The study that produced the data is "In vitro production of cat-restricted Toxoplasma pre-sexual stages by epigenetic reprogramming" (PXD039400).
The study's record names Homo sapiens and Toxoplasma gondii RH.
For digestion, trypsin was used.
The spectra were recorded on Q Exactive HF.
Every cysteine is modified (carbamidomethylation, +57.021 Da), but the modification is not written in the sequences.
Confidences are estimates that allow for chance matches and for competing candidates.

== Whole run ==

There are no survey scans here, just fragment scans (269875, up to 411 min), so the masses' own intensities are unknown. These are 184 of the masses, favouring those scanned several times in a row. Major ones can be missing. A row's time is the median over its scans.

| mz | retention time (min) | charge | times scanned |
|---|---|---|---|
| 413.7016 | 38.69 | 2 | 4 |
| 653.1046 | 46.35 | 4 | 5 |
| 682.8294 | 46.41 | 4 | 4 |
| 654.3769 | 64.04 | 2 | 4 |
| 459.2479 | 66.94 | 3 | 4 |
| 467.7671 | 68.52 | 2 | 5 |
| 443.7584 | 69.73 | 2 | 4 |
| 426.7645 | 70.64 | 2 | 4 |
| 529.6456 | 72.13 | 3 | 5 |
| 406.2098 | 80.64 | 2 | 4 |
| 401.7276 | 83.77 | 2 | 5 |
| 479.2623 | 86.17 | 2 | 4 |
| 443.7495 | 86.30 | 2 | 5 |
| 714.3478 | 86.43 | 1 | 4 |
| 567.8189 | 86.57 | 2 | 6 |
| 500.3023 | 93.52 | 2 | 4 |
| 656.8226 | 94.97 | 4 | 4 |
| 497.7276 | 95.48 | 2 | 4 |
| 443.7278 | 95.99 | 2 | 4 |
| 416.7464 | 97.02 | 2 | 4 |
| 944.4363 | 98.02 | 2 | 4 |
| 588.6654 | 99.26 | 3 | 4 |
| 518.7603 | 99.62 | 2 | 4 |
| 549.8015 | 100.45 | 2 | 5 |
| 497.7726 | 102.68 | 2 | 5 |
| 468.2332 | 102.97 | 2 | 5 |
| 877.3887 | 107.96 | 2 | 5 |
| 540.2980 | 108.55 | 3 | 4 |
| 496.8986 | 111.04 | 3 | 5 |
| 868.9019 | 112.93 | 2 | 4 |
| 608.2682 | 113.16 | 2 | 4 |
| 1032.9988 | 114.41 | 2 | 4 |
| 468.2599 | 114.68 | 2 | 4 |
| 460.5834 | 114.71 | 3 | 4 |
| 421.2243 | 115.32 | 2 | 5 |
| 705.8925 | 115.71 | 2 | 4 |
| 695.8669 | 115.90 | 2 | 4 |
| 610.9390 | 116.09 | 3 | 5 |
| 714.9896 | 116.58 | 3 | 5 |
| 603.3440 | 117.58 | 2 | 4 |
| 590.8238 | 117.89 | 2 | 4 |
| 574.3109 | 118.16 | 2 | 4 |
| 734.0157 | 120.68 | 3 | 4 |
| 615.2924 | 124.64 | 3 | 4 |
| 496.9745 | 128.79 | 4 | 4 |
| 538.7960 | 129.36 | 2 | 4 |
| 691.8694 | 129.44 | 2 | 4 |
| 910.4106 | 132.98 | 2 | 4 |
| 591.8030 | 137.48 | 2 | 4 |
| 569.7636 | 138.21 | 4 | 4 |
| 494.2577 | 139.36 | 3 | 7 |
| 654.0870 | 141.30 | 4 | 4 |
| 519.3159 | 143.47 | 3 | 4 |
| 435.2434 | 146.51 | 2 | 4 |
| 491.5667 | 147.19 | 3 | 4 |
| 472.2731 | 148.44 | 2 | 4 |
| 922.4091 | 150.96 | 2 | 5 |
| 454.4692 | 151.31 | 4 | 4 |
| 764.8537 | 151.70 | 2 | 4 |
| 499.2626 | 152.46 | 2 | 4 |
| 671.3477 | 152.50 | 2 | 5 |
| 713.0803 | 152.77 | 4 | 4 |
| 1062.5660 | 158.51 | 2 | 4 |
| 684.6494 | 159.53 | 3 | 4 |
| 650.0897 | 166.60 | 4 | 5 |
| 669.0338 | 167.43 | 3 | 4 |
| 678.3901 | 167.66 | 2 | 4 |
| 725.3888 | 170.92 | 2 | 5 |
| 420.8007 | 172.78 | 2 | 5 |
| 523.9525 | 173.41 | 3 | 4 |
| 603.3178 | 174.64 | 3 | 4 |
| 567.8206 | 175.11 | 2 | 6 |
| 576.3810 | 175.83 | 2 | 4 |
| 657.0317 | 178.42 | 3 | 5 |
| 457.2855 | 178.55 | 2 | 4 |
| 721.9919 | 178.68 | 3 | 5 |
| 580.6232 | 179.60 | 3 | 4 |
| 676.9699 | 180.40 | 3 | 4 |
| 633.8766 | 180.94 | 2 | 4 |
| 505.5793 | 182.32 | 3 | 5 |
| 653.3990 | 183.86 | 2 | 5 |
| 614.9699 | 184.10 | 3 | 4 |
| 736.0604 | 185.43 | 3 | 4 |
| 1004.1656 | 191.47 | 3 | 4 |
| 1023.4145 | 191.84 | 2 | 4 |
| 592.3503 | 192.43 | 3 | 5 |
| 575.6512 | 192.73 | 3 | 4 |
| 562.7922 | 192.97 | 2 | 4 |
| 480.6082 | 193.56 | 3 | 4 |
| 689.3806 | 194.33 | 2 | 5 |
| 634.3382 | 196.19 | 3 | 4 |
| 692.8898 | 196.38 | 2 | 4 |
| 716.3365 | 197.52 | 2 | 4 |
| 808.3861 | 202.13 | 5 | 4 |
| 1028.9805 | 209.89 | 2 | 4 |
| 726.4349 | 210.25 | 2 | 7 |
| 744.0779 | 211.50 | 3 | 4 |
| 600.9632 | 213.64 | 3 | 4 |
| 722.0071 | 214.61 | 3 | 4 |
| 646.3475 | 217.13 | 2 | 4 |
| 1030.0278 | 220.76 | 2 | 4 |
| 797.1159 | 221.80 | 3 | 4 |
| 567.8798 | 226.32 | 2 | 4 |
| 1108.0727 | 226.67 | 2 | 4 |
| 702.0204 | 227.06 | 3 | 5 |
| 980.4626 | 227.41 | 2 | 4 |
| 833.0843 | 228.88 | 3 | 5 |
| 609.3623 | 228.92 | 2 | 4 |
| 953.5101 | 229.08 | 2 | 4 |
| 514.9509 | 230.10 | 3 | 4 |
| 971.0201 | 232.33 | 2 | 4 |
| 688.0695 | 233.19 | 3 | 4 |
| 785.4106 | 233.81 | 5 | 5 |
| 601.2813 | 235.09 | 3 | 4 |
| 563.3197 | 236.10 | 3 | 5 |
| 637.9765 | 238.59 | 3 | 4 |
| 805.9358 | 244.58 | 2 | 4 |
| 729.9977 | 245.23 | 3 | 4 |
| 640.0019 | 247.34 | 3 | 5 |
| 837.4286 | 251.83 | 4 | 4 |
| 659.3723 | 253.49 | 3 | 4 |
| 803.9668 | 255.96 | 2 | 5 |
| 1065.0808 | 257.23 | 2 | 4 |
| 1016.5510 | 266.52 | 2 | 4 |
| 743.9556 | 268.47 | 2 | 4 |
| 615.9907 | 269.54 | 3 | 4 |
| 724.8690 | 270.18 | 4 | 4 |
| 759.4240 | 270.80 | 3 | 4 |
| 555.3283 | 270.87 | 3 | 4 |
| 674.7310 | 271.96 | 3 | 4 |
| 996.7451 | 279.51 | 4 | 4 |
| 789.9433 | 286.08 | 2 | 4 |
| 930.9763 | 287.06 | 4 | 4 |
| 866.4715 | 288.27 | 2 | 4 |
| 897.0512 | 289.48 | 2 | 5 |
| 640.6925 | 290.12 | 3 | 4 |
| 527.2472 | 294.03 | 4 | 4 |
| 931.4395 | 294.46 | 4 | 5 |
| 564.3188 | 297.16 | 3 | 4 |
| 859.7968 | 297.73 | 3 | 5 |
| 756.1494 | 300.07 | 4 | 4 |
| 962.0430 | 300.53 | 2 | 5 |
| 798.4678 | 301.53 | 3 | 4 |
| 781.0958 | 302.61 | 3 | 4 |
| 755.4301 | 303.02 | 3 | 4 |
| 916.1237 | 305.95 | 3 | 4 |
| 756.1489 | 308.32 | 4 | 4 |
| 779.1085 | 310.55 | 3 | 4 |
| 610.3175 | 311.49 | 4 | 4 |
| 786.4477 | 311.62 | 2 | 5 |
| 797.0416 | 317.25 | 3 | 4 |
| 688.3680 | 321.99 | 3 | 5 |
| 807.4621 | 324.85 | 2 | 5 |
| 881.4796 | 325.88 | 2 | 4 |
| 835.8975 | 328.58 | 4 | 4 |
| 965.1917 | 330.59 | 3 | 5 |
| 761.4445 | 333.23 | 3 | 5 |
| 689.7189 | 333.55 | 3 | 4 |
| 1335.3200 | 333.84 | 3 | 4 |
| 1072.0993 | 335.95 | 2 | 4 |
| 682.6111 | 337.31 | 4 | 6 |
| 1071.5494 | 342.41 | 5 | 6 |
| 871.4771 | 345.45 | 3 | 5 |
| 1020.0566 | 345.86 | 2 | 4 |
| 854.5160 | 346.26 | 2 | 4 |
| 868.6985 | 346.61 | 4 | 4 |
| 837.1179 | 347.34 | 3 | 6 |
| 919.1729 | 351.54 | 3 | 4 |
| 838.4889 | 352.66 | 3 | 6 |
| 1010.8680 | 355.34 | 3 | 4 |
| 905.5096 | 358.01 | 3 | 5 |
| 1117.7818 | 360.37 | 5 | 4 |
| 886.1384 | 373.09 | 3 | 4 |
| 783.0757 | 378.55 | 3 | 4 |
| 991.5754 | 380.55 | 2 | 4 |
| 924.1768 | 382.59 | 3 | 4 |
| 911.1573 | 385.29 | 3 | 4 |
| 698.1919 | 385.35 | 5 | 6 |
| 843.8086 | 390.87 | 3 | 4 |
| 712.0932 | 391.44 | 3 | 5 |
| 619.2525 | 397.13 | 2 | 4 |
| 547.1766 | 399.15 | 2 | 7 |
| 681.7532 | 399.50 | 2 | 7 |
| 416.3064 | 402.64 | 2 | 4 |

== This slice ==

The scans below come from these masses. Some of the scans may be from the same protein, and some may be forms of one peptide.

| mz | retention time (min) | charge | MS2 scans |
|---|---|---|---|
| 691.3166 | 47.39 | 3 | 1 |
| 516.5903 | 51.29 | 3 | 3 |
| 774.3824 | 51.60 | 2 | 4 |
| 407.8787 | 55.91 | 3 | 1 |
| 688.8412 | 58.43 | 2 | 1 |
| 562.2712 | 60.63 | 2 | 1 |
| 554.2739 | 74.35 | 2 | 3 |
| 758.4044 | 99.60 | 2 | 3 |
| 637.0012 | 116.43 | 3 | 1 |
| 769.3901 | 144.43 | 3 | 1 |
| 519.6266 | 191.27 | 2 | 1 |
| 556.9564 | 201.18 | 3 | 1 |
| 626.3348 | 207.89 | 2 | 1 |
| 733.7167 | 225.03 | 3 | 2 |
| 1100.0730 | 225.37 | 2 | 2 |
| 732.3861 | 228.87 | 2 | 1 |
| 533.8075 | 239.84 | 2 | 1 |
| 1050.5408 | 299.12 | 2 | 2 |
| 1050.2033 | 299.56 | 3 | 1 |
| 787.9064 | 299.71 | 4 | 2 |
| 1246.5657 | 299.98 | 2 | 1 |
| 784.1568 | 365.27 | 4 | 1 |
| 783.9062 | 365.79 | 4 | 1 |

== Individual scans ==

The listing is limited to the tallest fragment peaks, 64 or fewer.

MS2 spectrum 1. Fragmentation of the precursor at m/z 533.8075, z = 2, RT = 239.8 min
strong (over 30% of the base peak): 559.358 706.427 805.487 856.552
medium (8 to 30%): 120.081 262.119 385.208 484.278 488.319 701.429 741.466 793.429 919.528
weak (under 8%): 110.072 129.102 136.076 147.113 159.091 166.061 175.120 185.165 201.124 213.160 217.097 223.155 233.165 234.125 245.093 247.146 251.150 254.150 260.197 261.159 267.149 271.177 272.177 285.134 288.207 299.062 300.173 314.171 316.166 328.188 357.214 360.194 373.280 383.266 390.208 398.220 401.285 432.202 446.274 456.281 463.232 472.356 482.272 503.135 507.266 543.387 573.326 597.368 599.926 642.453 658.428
Ranked matches:
1. FNVFASILR - 0.99
Fragment matches: immonium F 120.081 | y1 175.120 | internal SI 201.124 | a2 234.125 | b2-NH3 245.093 | internal VF 247.146 | b2 262.119 | y2-NH3 271.177 | y2 288.207 | y3 401.285 | y4 488.319 | y5 559.358 | y6 706.427 | y7 805.487 | y8 919.528

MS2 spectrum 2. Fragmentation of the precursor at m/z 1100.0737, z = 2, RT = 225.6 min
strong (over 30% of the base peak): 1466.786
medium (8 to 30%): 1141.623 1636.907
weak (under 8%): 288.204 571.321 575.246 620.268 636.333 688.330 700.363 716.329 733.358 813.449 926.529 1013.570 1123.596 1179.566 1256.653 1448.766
Ranked matches:
1. GNVYEGIPLDQSILEPADLR - 0.99
Fragment matches: y2 288.204 | y5 571.321 | b6 620.268 | y6 700.363 | b7-NH3 716.329 | b7 733.358 | y7 813.449 | y8 926.529 | y9 1013.570 | y10 1141.623 | y11 1256.653 | y13-H2O 1448.766 | y13 1466.786 | y15 1636.907

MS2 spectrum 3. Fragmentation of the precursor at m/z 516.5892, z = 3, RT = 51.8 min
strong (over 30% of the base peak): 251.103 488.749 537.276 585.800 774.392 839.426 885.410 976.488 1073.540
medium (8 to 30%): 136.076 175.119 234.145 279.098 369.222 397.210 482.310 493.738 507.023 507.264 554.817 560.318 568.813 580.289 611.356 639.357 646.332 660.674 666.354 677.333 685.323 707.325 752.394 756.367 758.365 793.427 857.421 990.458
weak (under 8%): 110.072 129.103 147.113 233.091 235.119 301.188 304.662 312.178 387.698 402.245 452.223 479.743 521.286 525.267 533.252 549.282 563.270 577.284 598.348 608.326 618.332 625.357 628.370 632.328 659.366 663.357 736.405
Ranked matches:
1. DYVPPHSNIQYSK - 0.99
Fragment matches: immonium H 110.072 | y1-H2O 129.103 | immonium Y 136.076 | y1 147.113 | y2 234.145 | internal PH 235.119 | a2 251.103 | b2 279.098 | y3 397.210 | internal HSNI 452.223 | y8-H2O++ 479.743 | y8++ 488.749 | y4 525.267 | internal PPHSN 533.252 | y9++ 537.276 | internal PHSNI 549.282 | y10-NH3++ 577.284 | y10++ 585.800 | internal PPHSNI 646.332 | y6 752.394 | y7 839.426 | y8 976.488 | y9 1073.540

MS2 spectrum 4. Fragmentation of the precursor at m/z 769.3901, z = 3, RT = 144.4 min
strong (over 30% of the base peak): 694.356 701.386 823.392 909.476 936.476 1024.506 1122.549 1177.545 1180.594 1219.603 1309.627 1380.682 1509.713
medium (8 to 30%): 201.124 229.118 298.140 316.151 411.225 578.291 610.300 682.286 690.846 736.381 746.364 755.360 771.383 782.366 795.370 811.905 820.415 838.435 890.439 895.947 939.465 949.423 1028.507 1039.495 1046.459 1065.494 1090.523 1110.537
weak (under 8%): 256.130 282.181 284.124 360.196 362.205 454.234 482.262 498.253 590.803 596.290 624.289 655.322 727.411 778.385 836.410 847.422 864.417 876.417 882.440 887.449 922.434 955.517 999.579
Ranked matches:
1. DLSISPALEAEGVDAHPLEGSAK - 0.99
Fragment matches: a2 201.124 | b2 229.118 | internal SPA 256.130 | internal PAL 282.181 | b3-H2O 298.140 | b3 316.151 | y4 362.205 | b4-H2O 411.225 | internal PALEA 482.262 | b5-H2O 498.253 | y12++ 590.803 | y13++ 655.322 | y14++ 690.846 | y7 701.386 | y15-H2O++ 746.364 | y15++ 755.360 | y16++ 811.905 | y8 838.435 | y17++ 847.422 | y18++ 895.947 | y9 909.476 | y19++ 939.465 | y10 1024.506 | y12 1180.594 | y13 1309.627 | y14 1380.682 | y15 1509.713

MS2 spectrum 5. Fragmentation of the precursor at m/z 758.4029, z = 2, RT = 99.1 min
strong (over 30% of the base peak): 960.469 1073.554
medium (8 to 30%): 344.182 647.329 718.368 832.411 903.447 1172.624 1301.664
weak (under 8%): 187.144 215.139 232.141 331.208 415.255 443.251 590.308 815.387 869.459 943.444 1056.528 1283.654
Ranked matches:
1. TIEVLGANAGCVVGR - 0.99
Fragment matches: a2 187.144 | b2 215.139 | y2 232.141 | y3 331.208 | b3 344.182 | a4 415.255 | b4 443.251 | y5 590.308 | y6 647.329 | y7 718.368 | y8-NH3 815.387 | y8 832.411 | y9 903.447 | y10-NH3 943.444 | y10 960.469 | y11-NH3 1056.528 | y11 1073.554 | y12 1172.624 | y13-H2O 1283.654 | y13 1301.664

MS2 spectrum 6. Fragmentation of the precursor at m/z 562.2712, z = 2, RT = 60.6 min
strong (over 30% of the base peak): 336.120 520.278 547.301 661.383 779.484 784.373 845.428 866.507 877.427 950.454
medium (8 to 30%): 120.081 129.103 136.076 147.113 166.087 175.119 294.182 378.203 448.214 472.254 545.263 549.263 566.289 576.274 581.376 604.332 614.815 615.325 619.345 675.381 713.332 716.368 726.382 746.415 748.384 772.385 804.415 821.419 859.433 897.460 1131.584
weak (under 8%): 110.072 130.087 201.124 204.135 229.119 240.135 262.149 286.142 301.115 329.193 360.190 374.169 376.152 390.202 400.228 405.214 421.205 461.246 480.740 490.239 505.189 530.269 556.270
Ranked matches:
1. VM[Oxidation]EEVPEFK - 0.99
Fragment matches: immonium F 120.081 | y1-H2O 129.103 | y1-NH3 130.087 | y1 147.113 | y2 294.182 | internal PEF 374.169 | b3 376.152 | y3-H2O 405.214 | b4 505.189 | y4 520.278 | p-CH4SO++ 530.269 | y5 619.345 | y6 748.384 | y7-H2O 859.433 | y7 877.427

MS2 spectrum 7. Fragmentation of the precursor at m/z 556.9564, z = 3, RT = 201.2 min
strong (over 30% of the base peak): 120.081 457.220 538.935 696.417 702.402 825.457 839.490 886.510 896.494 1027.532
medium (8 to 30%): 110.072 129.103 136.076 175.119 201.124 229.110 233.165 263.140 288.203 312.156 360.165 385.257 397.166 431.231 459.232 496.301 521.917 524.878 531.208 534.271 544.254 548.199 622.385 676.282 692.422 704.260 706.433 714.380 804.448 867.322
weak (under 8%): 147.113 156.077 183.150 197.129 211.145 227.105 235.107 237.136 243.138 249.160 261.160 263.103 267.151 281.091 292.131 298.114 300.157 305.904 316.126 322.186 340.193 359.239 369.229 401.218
Ranked matches:
1. NNSLAAAMAESIHALR - 0.99
Fragment matches: immonium H 110.072 | y1 175.119 | y2 288.203 | b3-H2O 298.114 | b3 316.126 | internal IHA 322.186 | y3 359.239 | y4 496.301 | y6 696.417 | y7 825.457 | y8 896.494 | y9 1027.532

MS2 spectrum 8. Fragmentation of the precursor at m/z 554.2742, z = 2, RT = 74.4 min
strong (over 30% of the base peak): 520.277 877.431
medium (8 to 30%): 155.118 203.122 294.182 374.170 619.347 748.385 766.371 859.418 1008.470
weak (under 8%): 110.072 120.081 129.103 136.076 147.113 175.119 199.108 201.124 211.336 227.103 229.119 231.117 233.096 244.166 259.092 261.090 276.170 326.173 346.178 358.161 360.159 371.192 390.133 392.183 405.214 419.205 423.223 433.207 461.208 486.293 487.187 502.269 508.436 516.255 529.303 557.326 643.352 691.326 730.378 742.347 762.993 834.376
Against scan 6, this peptide measures about 15.99 Da lighter. The peaks in common include that scan's y1, y2, y4, y5, y6 and y7. Moved by the same mass: that scan's b3 to 360.159.
Ranked matches:
1. VMEEVPEFK - 0.99
Fragment matches: immonium F 120.081 | y1-H2O 129.103 | y1 147.113 | internal PE-CO 199.108 | internal EV-CO 201.124 | a2 203.122 | internal PE 227.103 | internal EV 229.119 | b2 231.117 | internal ME-CO 233.096 | internal EE 259.092 | internal ME 261.090 | y2-H2O 276.170 | y2 294.182 | internal EVP 326.173 | internal EEV 358.161 | b3 360.159 | internal PEF 374.170 | internal MEE 390.133 | y3-H2O 405.214 | y3 423.223 | y4-H2O 502.269 | y4 520.277 | y5 619.347 | y6-H2O 730.378 | y6 748.385 | y7-H2O 859.418 | y7 877.431 | y8 1008.470

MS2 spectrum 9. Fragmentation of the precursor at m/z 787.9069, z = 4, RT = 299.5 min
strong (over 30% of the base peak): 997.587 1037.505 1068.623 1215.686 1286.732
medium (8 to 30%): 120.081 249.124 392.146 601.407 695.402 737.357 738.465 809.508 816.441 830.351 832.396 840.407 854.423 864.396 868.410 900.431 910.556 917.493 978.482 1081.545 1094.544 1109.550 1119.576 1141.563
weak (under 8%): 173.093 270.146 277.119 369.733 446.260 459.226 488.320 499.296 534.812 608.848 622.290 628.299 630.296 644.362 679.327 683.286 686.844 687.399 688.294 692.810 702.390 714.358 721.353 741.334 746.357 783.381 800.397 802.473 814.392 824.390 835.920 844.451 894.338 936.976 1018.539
Ranked matches:
1. FEDVTNFGVTHM[Oxidation]IQNLAFASTAHLSLLR - 0.90
Fragment matches: immonium F 120.081 | internal TA 173.093 | a2 249.124 | b2 277.119 | y6++ 369.733 | b3 392.146 | y4 488.320 | y9++ 499.296 | y10++ 534.812 | y5 601.407 | b6-H2O 688.294 | y6 738.465 | y7 809.508 | y8 910.556 | y9 997.587 | y10 1068.623 | y11 1215.686 | y12 1286.732

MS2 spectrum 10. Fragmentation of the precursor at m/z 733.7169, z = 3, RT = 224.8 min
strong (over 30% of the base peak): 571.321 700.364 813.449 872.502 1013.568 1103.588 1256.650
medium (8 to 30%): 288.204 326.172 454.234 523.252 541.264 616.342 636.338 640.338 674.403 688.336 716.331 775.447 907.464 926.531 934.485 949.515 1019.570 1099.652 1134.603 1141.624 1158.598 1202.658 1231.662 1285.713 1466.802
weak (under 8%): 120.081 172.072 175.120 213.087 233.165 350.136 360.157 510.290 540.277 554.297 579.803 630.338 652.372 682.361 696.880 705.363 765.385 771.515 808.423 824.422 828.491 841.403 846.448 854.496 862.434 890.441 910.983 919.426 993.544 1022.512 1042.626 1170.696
The same neutral mass as scan 2, at another charge. The peaks in common include that scan's y5, y6, y7, y8, y9, y10, y11 and y13.
Ranked matches:
1. GNVYEGIPLDQSILEPADLR - 0.99
Fragment matches: b2 172.072 | y1 175.120 | y2 288.204 | internal PLD 326.172 | internal YEG 350.136 | internal PLDQ 454.234 | internal PLDQS 541.264 | y5-NH3 554.297 | y5 571.321 | y6 700.364 | b7-NH3 716.331 | y7 813.449 | y8 926.531 | y9 1013.568 | y10 1141.624 | y11 1256.650 | y13 1466.802
Probably mixed in: SFPDFPTPGVVFR [z=2] - y6 674.403 | y7 775.447 | y8 872.502 | y9 1019.570 | y10 1134.603

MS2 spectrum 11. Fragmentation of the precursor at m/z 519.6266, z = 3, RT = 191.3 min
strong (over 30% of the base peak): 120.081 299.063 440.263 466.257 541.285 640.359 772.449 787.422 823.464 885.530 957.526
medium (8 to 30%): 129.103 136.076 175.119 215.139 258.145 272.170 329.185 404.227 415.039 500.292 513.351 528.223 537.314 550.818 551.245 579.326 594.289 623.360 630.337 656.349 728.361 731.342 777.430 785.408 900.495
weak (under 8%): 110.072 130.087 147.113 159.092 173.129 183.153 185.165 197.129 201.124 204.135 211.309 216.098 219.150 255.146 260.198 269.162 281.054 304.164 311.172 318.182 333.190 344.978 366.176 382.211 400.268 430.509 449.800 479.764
Ranked matches:
1. GGLTASLGLFVHAGTR - 0.99
Fragment matches: immonium H 110.072 | immonium F 120.081 | y1 175.119 | internal SLG 258.145 | b4-H2O 311.172 | internal GLF 318.182 | b4 329.185 | y3 333.190 | b5-H2O 382.211 | y4 404.227 | y5 541.285 | y11++ 579.326 | y6 640.359 | y7 787.422 | y9 957.526
Probably mixed in: ELLVSQIMQIKPR [z=3] - y2 272.170 | y3 400.268 | y4 513.351 | y6 772.449 | y7 885.530

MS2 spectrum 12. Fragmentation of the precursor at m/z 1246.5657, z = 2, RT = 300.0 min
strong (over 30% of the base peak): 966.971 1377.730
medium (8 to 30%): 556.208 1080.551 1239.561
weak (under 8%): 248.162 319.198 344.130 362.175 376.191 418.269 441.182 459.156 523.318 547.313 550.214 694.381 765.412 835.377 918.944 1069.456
Ranked matches: unknown

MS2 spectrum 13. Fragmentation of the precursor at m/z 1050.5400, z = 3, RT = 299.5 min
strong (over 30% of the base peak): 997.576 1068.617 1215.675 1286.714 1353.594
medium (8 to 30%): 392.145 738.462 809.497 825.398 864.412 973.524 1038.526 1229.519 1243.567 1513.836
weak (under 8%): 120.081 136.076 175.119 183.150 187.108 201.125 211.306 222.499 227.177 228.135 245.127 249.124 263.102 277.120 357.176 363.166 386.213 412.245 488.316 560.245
Ranked matches:
1. FEDVTNFGVTHM[Oxidation]IQNLAFASTAHLSLLR selected as M+1 - 0.85
Fragment matches: immonium F 120.081 | y1 175.119 | internal NL 228.135 | a2 249.124 | b2 277.120 | internal TNF 363.166 | b3 392.145 | y4 488.316 | y6 738.462 | y7 809.497 | y9 997.576 | y10 1068.617 | y11 1215.675 | y12 1286.714 | y14 1513.836

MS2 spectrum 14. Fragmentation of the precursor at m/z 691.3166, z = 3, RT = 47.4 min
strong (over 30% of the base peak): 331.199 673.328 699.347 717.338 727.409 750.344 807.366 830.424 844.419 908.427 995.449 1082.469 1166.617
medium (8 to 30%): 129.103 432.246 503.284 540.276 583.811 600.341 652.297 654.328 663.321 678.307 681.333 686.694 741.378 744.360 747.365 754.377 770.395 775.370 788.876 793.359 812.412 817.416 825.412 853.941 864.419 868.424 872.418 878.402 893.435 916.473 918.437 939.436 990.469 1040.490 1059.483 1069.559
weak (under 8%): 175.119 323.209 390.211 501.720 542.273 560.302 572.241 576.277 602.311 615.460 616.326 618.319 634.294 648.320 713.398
Ranked matches:
1. LKADDSSLCSSTGSCATPSK - 0.99
Fragment matches: y1-H2O 129.103 | y3 331.199 | y4 432.246 | y5 503.284 | y6 663.321 | y13++ 678.307 | b7 717.338 | y7 750.344 | y8 807.366 | b8-H2O 812.412 | b8 830.424 | y9 908.427 | b9 990.469 | y10 995.449 | b10-H2O 1059.483 | y11 1082.469

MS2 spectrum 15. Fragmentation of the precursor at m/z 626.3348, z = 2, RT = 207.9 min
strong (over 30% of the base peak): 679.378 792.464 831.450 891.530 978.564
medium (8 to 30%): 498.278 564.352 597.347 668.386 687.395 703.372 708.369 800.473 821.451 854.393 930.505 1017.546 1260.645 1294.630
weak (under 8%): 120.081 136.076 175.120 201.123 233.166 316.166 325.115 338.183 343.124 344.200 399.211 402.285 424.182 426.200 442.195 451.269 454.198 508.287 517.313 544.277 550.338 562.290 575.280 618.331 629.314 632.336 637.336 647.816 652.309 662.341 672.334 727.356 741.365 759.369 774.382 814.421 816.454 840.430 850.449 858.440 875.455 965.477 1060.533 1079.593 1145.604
Ranked matches:
1. GDTSVLDLLYR - 0.99
Fragment matches: immonium Y 136.076 | y1 175.120 | y2 338.183 | b4-H2O 343.124 | b5-H2O 442.195 | y3 451.269 | y4 564.352 | y5 679.378 | y6 792.464 | y7 891.530 | y8 978.564
Probably mixed in: VSPAFIDQSVYAVVSHR [z=3] - y3 399.211 | y4 498.278 | y5 597.347 | y6 668.386 | y7 831.450 | b8 858.440 | y9 1017.546 | y10 1145.604

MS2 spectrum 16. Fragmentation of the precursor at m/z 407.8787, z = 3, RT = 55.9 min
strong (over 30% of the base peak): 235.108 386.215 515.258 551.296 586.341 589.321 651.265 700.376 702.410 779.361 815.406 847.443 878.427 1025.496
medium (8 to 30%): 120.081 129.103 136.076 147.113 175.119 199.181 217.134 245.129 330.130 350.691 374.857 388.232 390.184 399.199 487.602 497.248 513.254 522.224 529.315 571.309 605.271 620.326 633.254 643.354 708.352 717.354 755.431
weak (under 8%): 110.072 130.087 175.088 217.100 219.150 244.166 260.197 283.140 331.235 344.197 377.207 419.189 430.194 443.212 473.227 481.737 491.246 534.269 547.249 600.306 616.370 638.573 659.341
Ranked matches:
1. VPFVKEDMEK - 0.99
Fragment matches: immonium F 120.081 | y1-H2O 129.103 | y1-NH3 130.087 | y1 147.113 | b3 344.197 | y9+++ 374.857 | y6++ 390.184 | y8++ 513.254 | y4 522.224 | y5-H2O 633.254 | y5 651.265 | y6 779.361 | y7 878.427 | y8 1025.496

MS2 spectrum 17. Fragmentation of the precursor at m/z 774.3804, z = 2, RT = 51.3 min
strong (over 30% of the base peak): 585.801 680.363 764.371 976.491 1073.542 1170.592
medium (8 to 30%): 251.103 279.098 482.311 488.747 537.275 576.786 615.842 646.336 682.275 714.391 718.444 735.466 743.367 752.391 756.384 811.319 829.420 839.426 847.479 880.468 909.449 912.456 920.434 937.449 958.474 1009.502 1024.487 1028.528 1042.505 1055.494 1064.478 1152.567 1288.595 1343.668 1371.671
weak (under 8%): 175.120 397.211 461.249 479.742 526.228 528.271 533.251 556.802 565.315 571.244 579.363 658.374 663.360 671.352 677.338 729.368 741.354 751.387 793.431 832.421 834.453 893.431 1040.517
Same neutral mass as scan 3, at another charge. Shared peaks include scan 3's y3, y6, y7, y8, y8++, y9, y9++ and y10++.
Ranked matches:
1. DYVPPHSNIQYSK - 0.99
Fragment matches: a2 251.103 | b2 279.098 | y3 397.211 | y8-H2O++ 479.742 | y8++ 488.747 | y9-H2O++ 528.271 | internal PPHSN 533.251 | y9++ 537.275 | y10++ 585.801 | internal PPHSNI 646.336 | internal PHSNIQ 677.338 | y6 752.391 | y7 839.426 | y8-H2O 958.474 | y8 976.491 | y9 1073.542 | y10 1170.592

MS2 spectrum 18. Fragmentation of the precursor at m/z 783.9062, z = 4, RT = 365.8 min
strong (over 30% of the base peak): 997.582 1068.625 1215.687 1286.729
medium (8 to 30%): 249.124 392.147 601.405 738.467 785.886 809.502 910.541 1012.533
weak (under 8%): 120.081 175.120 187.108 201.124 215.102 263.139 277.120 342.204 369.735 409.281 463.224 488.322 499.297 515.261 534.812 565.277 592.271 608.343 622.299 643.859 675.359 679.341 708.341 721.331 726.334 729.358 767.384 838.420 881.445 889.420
Relative to scan 9, the neutral mass is about 16.00 Da lighter. Shared peaks include scan 9's y7, y8, y9, y9++, y10, y10++, y11 and y12.
Ranked matches:
1. FEDVTNFGVTHMIQNLAFASTAHLSLLR - 0.90
Fragment matches: immonium F 120.081 | y1 175.120 | internal DV-CO 187.108 | internal VT 201.124 | internal DV 215.102 | a2 249.124 | b2 277.120 | y6++ 369.735 | b3 392.147 | y4 488.322 | y9++ 499.297 | y10++ 534.812 | b5 592.271 | y5 601.405 | y11++ 608.343 | y12++ 643.859 | y6 738.467 | y7 809.502 | y8 910.541 | y9 997.582 | y10 1068.625 | y11 1215.687 | y12 1286.729

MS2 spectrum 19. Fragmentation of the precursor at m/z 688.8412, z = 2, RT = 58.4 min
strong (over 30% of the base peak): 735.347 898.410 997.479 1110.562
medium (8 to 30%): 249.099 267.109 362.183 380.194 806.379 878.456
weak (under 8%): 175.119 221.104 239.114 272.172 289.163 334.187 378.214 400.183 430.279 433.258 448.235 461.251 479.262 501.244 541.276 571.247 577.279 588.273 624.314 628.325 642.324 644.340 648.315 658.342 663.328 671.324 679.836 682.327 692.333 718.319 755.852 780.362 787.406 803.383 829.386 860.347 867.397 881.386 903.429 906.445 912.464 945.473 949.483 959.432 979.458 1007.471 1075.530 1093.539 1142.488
Ranked matches:
1. EHLVYSAECLR - 0.90
Fragment matches: y1 175.119 | a2 239.114 | b2-H2O 249.099 | b2 267.109 | b3-H2O 362.183 | b3 380.194 | y3 448.235 | b4-H2O 461.251 | b4 479.262 | y4 577.279 | y10++ 624.314 | b5 642.324 | y5 648.315 | p-H2O++ 679.836 | y6-NH3 718.319 | y6 735.347 | y7-NH3 881.386 | y7 898.410 | y8 997.479 | y9-NH3 1093.539 | y9 1110.562

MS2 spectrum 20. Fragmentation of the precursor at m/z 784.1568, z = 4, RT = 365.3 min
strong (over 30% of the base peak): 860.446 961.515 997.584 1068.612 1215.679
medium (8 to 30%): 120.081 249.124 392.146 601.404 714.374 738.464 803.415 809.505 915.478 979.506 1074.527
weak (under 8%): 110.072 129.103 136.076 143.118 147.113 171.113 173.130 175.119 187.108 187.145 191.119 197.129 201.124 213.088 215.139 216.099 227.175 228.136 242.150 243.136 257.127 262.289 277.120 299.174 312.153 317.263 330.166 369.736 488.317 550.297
Ranked matches:
1. FEDVTNFGVTHMIQNLAFASTAHLSLLR selected as M+1 - 0.80
Fragment matches: immonium H 110.072 | immonium F 120.081 | internal VT-CO 173.130 | y1 175.119 | internal VT 201.124 | internal TN 216.099 | internal LL 227.175 | internal NL 228.136 | internal IQ 242.150 | a2 249.124 | b2 277.120 | internal NLA 299.174 | y6++ 369.736 | b3 392.146 | y4 488.317 | y5 601.404 | y6 738.464 | y7 809.505 | y9 997.584 | y10 1068.612 | y11 1215.679

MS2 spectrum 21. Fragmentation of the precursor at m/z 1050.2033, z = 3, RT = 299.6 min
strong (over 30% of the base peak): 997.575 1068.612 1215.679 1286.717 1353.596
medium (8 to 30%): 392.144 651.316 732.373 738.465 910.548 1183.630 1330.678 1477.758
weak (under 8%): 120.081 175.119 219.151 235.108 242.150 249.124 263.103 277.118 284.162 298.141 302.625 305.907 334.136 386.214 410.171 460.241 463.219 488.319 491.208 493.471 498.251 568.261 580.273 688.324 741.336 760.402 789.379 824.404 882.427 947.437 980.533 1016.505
The same neutral mass as scan 9, at another charge and at about the same time. The peaks in common include scan 9's b3, y4, y6, y8, y9, y10, y11 and y12.
Ranked matches:
1. FEDVTNFGVTHM[Oxidation]IQNLAFASTAHLSLLR - 0.90
Fragment matches: immonium F 120.081 | y1 175.119 | internal IQ 242.150 | a2 249.124 | b2 277.118 | b3 392.144 | a4 463.219 | y4 488.319 | b4 491.208 | y6 738.465 | y8 910.548 | y9 997.575 | y10 1068.612 | y11 1215.679 | y12 1286.717

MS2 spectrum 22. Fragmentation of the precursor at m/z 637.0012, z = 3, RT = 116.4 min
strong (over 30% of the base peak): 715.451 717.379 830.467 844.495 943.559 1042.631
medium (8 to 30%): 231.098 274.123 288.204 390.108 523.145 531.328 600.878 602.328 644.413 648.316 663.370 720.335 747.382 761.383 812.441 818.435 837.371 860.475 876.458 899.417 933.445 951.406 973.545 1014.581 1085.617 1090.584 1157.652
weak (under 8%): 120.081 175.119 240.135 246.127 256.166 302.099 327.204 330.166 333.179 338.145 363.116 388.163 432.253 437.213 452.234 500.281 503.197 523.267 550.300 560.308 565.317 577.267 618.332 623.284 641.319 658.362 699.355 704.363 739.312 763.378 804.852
Ranked matches:
1. LIGLHEIAEGGVCQVADK - 0.90
Fragment matches: y3 333.179 | y4 432.253 | y5 560.308 | b6 663.370 | y6 720.335 | y9 933.445 | b11 1090.584

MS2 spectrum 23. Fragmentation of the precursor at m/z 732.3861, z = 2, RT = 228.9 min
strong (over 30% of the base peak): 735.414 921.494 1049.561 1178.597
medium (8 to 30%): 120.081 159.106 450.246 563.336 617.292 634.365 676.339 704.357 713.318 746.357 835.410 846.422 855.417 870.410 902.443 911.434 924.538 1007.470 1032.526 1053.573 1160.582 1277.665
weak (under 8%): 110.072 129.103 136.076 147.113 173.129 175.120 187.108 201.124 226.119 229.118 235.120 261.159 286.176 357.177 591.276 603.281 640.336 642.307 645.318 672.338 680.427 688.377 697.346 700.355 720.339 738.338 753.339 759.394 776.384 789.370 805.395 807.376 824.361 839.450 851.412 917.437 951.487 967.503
Ranked matches:
1. SVVEQWTAIFQR - 0.99
Fragment matches: immonium F 120.081 | y1 175.120 | b2 187.108 | internal VE-CO 201.124 | internal VE 229.118 | internal IF 261.159 | b3 286.176 | internal VEQ 357.177 | y3 450.246 | y4 563.336 | y5 634.365 | y6 735.414 | y7 921.494 | y8-NH3 1032.526 | y8 1049.561 | y9-H2O 1160.582 | y9 1178.597 | y10 1277.665

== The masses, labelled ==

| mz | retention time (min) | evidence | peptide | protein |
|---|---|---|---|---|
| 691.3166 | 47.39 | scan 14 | LKADDSSLCSSTGSCATPSK | PGAP1 family protein (B9QFB6) |
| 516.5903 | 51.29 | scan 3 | DYVPPHSNIQYSK | Mitochondrial-processing peptidase alpha subunit, putative (B9PUJ6) |
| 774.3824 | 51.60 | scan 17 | DYVPPHSNIQYSK | Mitochondrial-processing peptidase alpha subunit, putative (B9PUJ6) |
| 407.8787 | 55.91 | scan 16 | VPFVKEDMEK | Mitochondrial-processing peptidase alpha subunit, putative (B9PUJ6) |
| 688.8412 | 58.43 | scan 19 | EHLVYSAECLR | Mitochondrial-processing peptidase alpha subunit, putative (B9PUJ6) |
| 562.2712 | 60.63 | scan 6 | VM[Oxidation]EEVPEFK | Mitochondrial-processing peptidase alpha subunit, putative (B9PUJ6) |
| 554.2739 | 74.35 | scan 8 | VMEEVPEFK | Mitochondrial-processing peptidase alpha subunit, putative (B9PUJ6) |
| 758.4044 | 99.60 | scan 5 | TIEVLGANAGCVVGR | Mitochondrial-processing peptidase alpha subunit, putative (B9PUJ6) |
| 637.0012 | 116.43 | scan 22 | LIGLHEIAEGGVCQVADK | PGAP1 family protein (B9QFB6) |
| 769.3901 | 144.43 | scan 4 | DLSISPALEAEGVDAHPLEGSAK | PGAP1 family protein (B9QFB6) |
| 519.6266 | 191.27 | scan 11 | GGLTASLGLFVHAGTR | Mitochondrial-processing peptidase alpha subunit, putative (B9PUJ6) |
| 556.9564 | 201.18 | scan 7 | NNSLAAAMAESIHALR | PGAP1 family protein (B9QFB6) |
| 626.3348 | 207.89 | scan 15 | GDTSVLDLLYR | PGAP1 family protein (B9QFB6) |
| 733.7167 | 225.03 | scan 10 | GNVYEGIPLDQSILEPADLR | Mitochondrial-processing peptidase alpha subunit, putative (B9PUJ6) |
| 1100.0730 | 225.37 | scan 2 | GNVYEGIPLDQSILEPADLR | Mitochondrial-processing peptidase alpha subunit, putative (B9PUJ6) |
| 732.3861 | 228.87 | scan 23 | SVVEQWTAIFQR | PGAP1 family protein (B9QFB6) |
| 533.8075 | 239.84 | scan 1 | FNVFASILR | PGAP1 family protein (B9QFB6) |
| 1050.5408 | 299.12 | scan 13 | FEDVTNFGVTHM[Oxidation]IQNLAFASTAHLSLLR selected as M+1 | Mitochondrial-processing peptidase alpha subunit, putative (B9PUJ6) |
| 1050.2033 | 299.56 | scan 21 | FEDVTNFGVTHM[Oxidation]IQNLAFASTAHLSLLR | Mitochondrial-processing peptidase alpha subunit, putative (B9PUJ6) |
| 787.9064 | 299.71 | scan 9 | FEDVTNFGVTHM[Oxidation]IQNLAFASTAHLSLLR | Mitochondrial-processing peptidase alpha subunit, putative (B9PUJ6) |
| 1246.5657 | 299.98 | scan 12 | unknown | - |
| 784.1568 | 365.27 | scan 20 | FEDVTNFGVTHMIQNLAFASTAHLSLLR selected as M+1 (uncertain) | Mitochondrial-processing peptidase alpha subunit, putative (B9PUJ6), if the peptide is right |
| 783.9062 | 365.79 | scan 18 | FEDVTNFGVTHMIQNLAFASTAHLSLLR | Mitochondrial-processing peptidase alpha subunit, putative (B9PUJ6) |

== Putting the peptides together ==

- Scans 1, 4, 7, 14, 15, 22 and 23: 7 peptides of PGAP1 family protein (BN1205_044460, B9QFB6, Toxoplasma gondii). These scans cover residues 408-430, 936-955, 1269-1279, 1333-1344, 1903-1936 and 1986-1994 of its 2110 residues.
- Scans 2, 3, 5, 6, 8, 9, 10, 11, 13, 16, 17, 18, 19 and 21: 8 peptides of Mitochondrial-processing peptidase alpha subunit, putative (BN1205_046660, B9PUJ6, Toxoplasma gondii). These scans cover residues 74-92, 103-135, 148-191 and 195-220 of its 563 residues. Scan 20 may belong here too.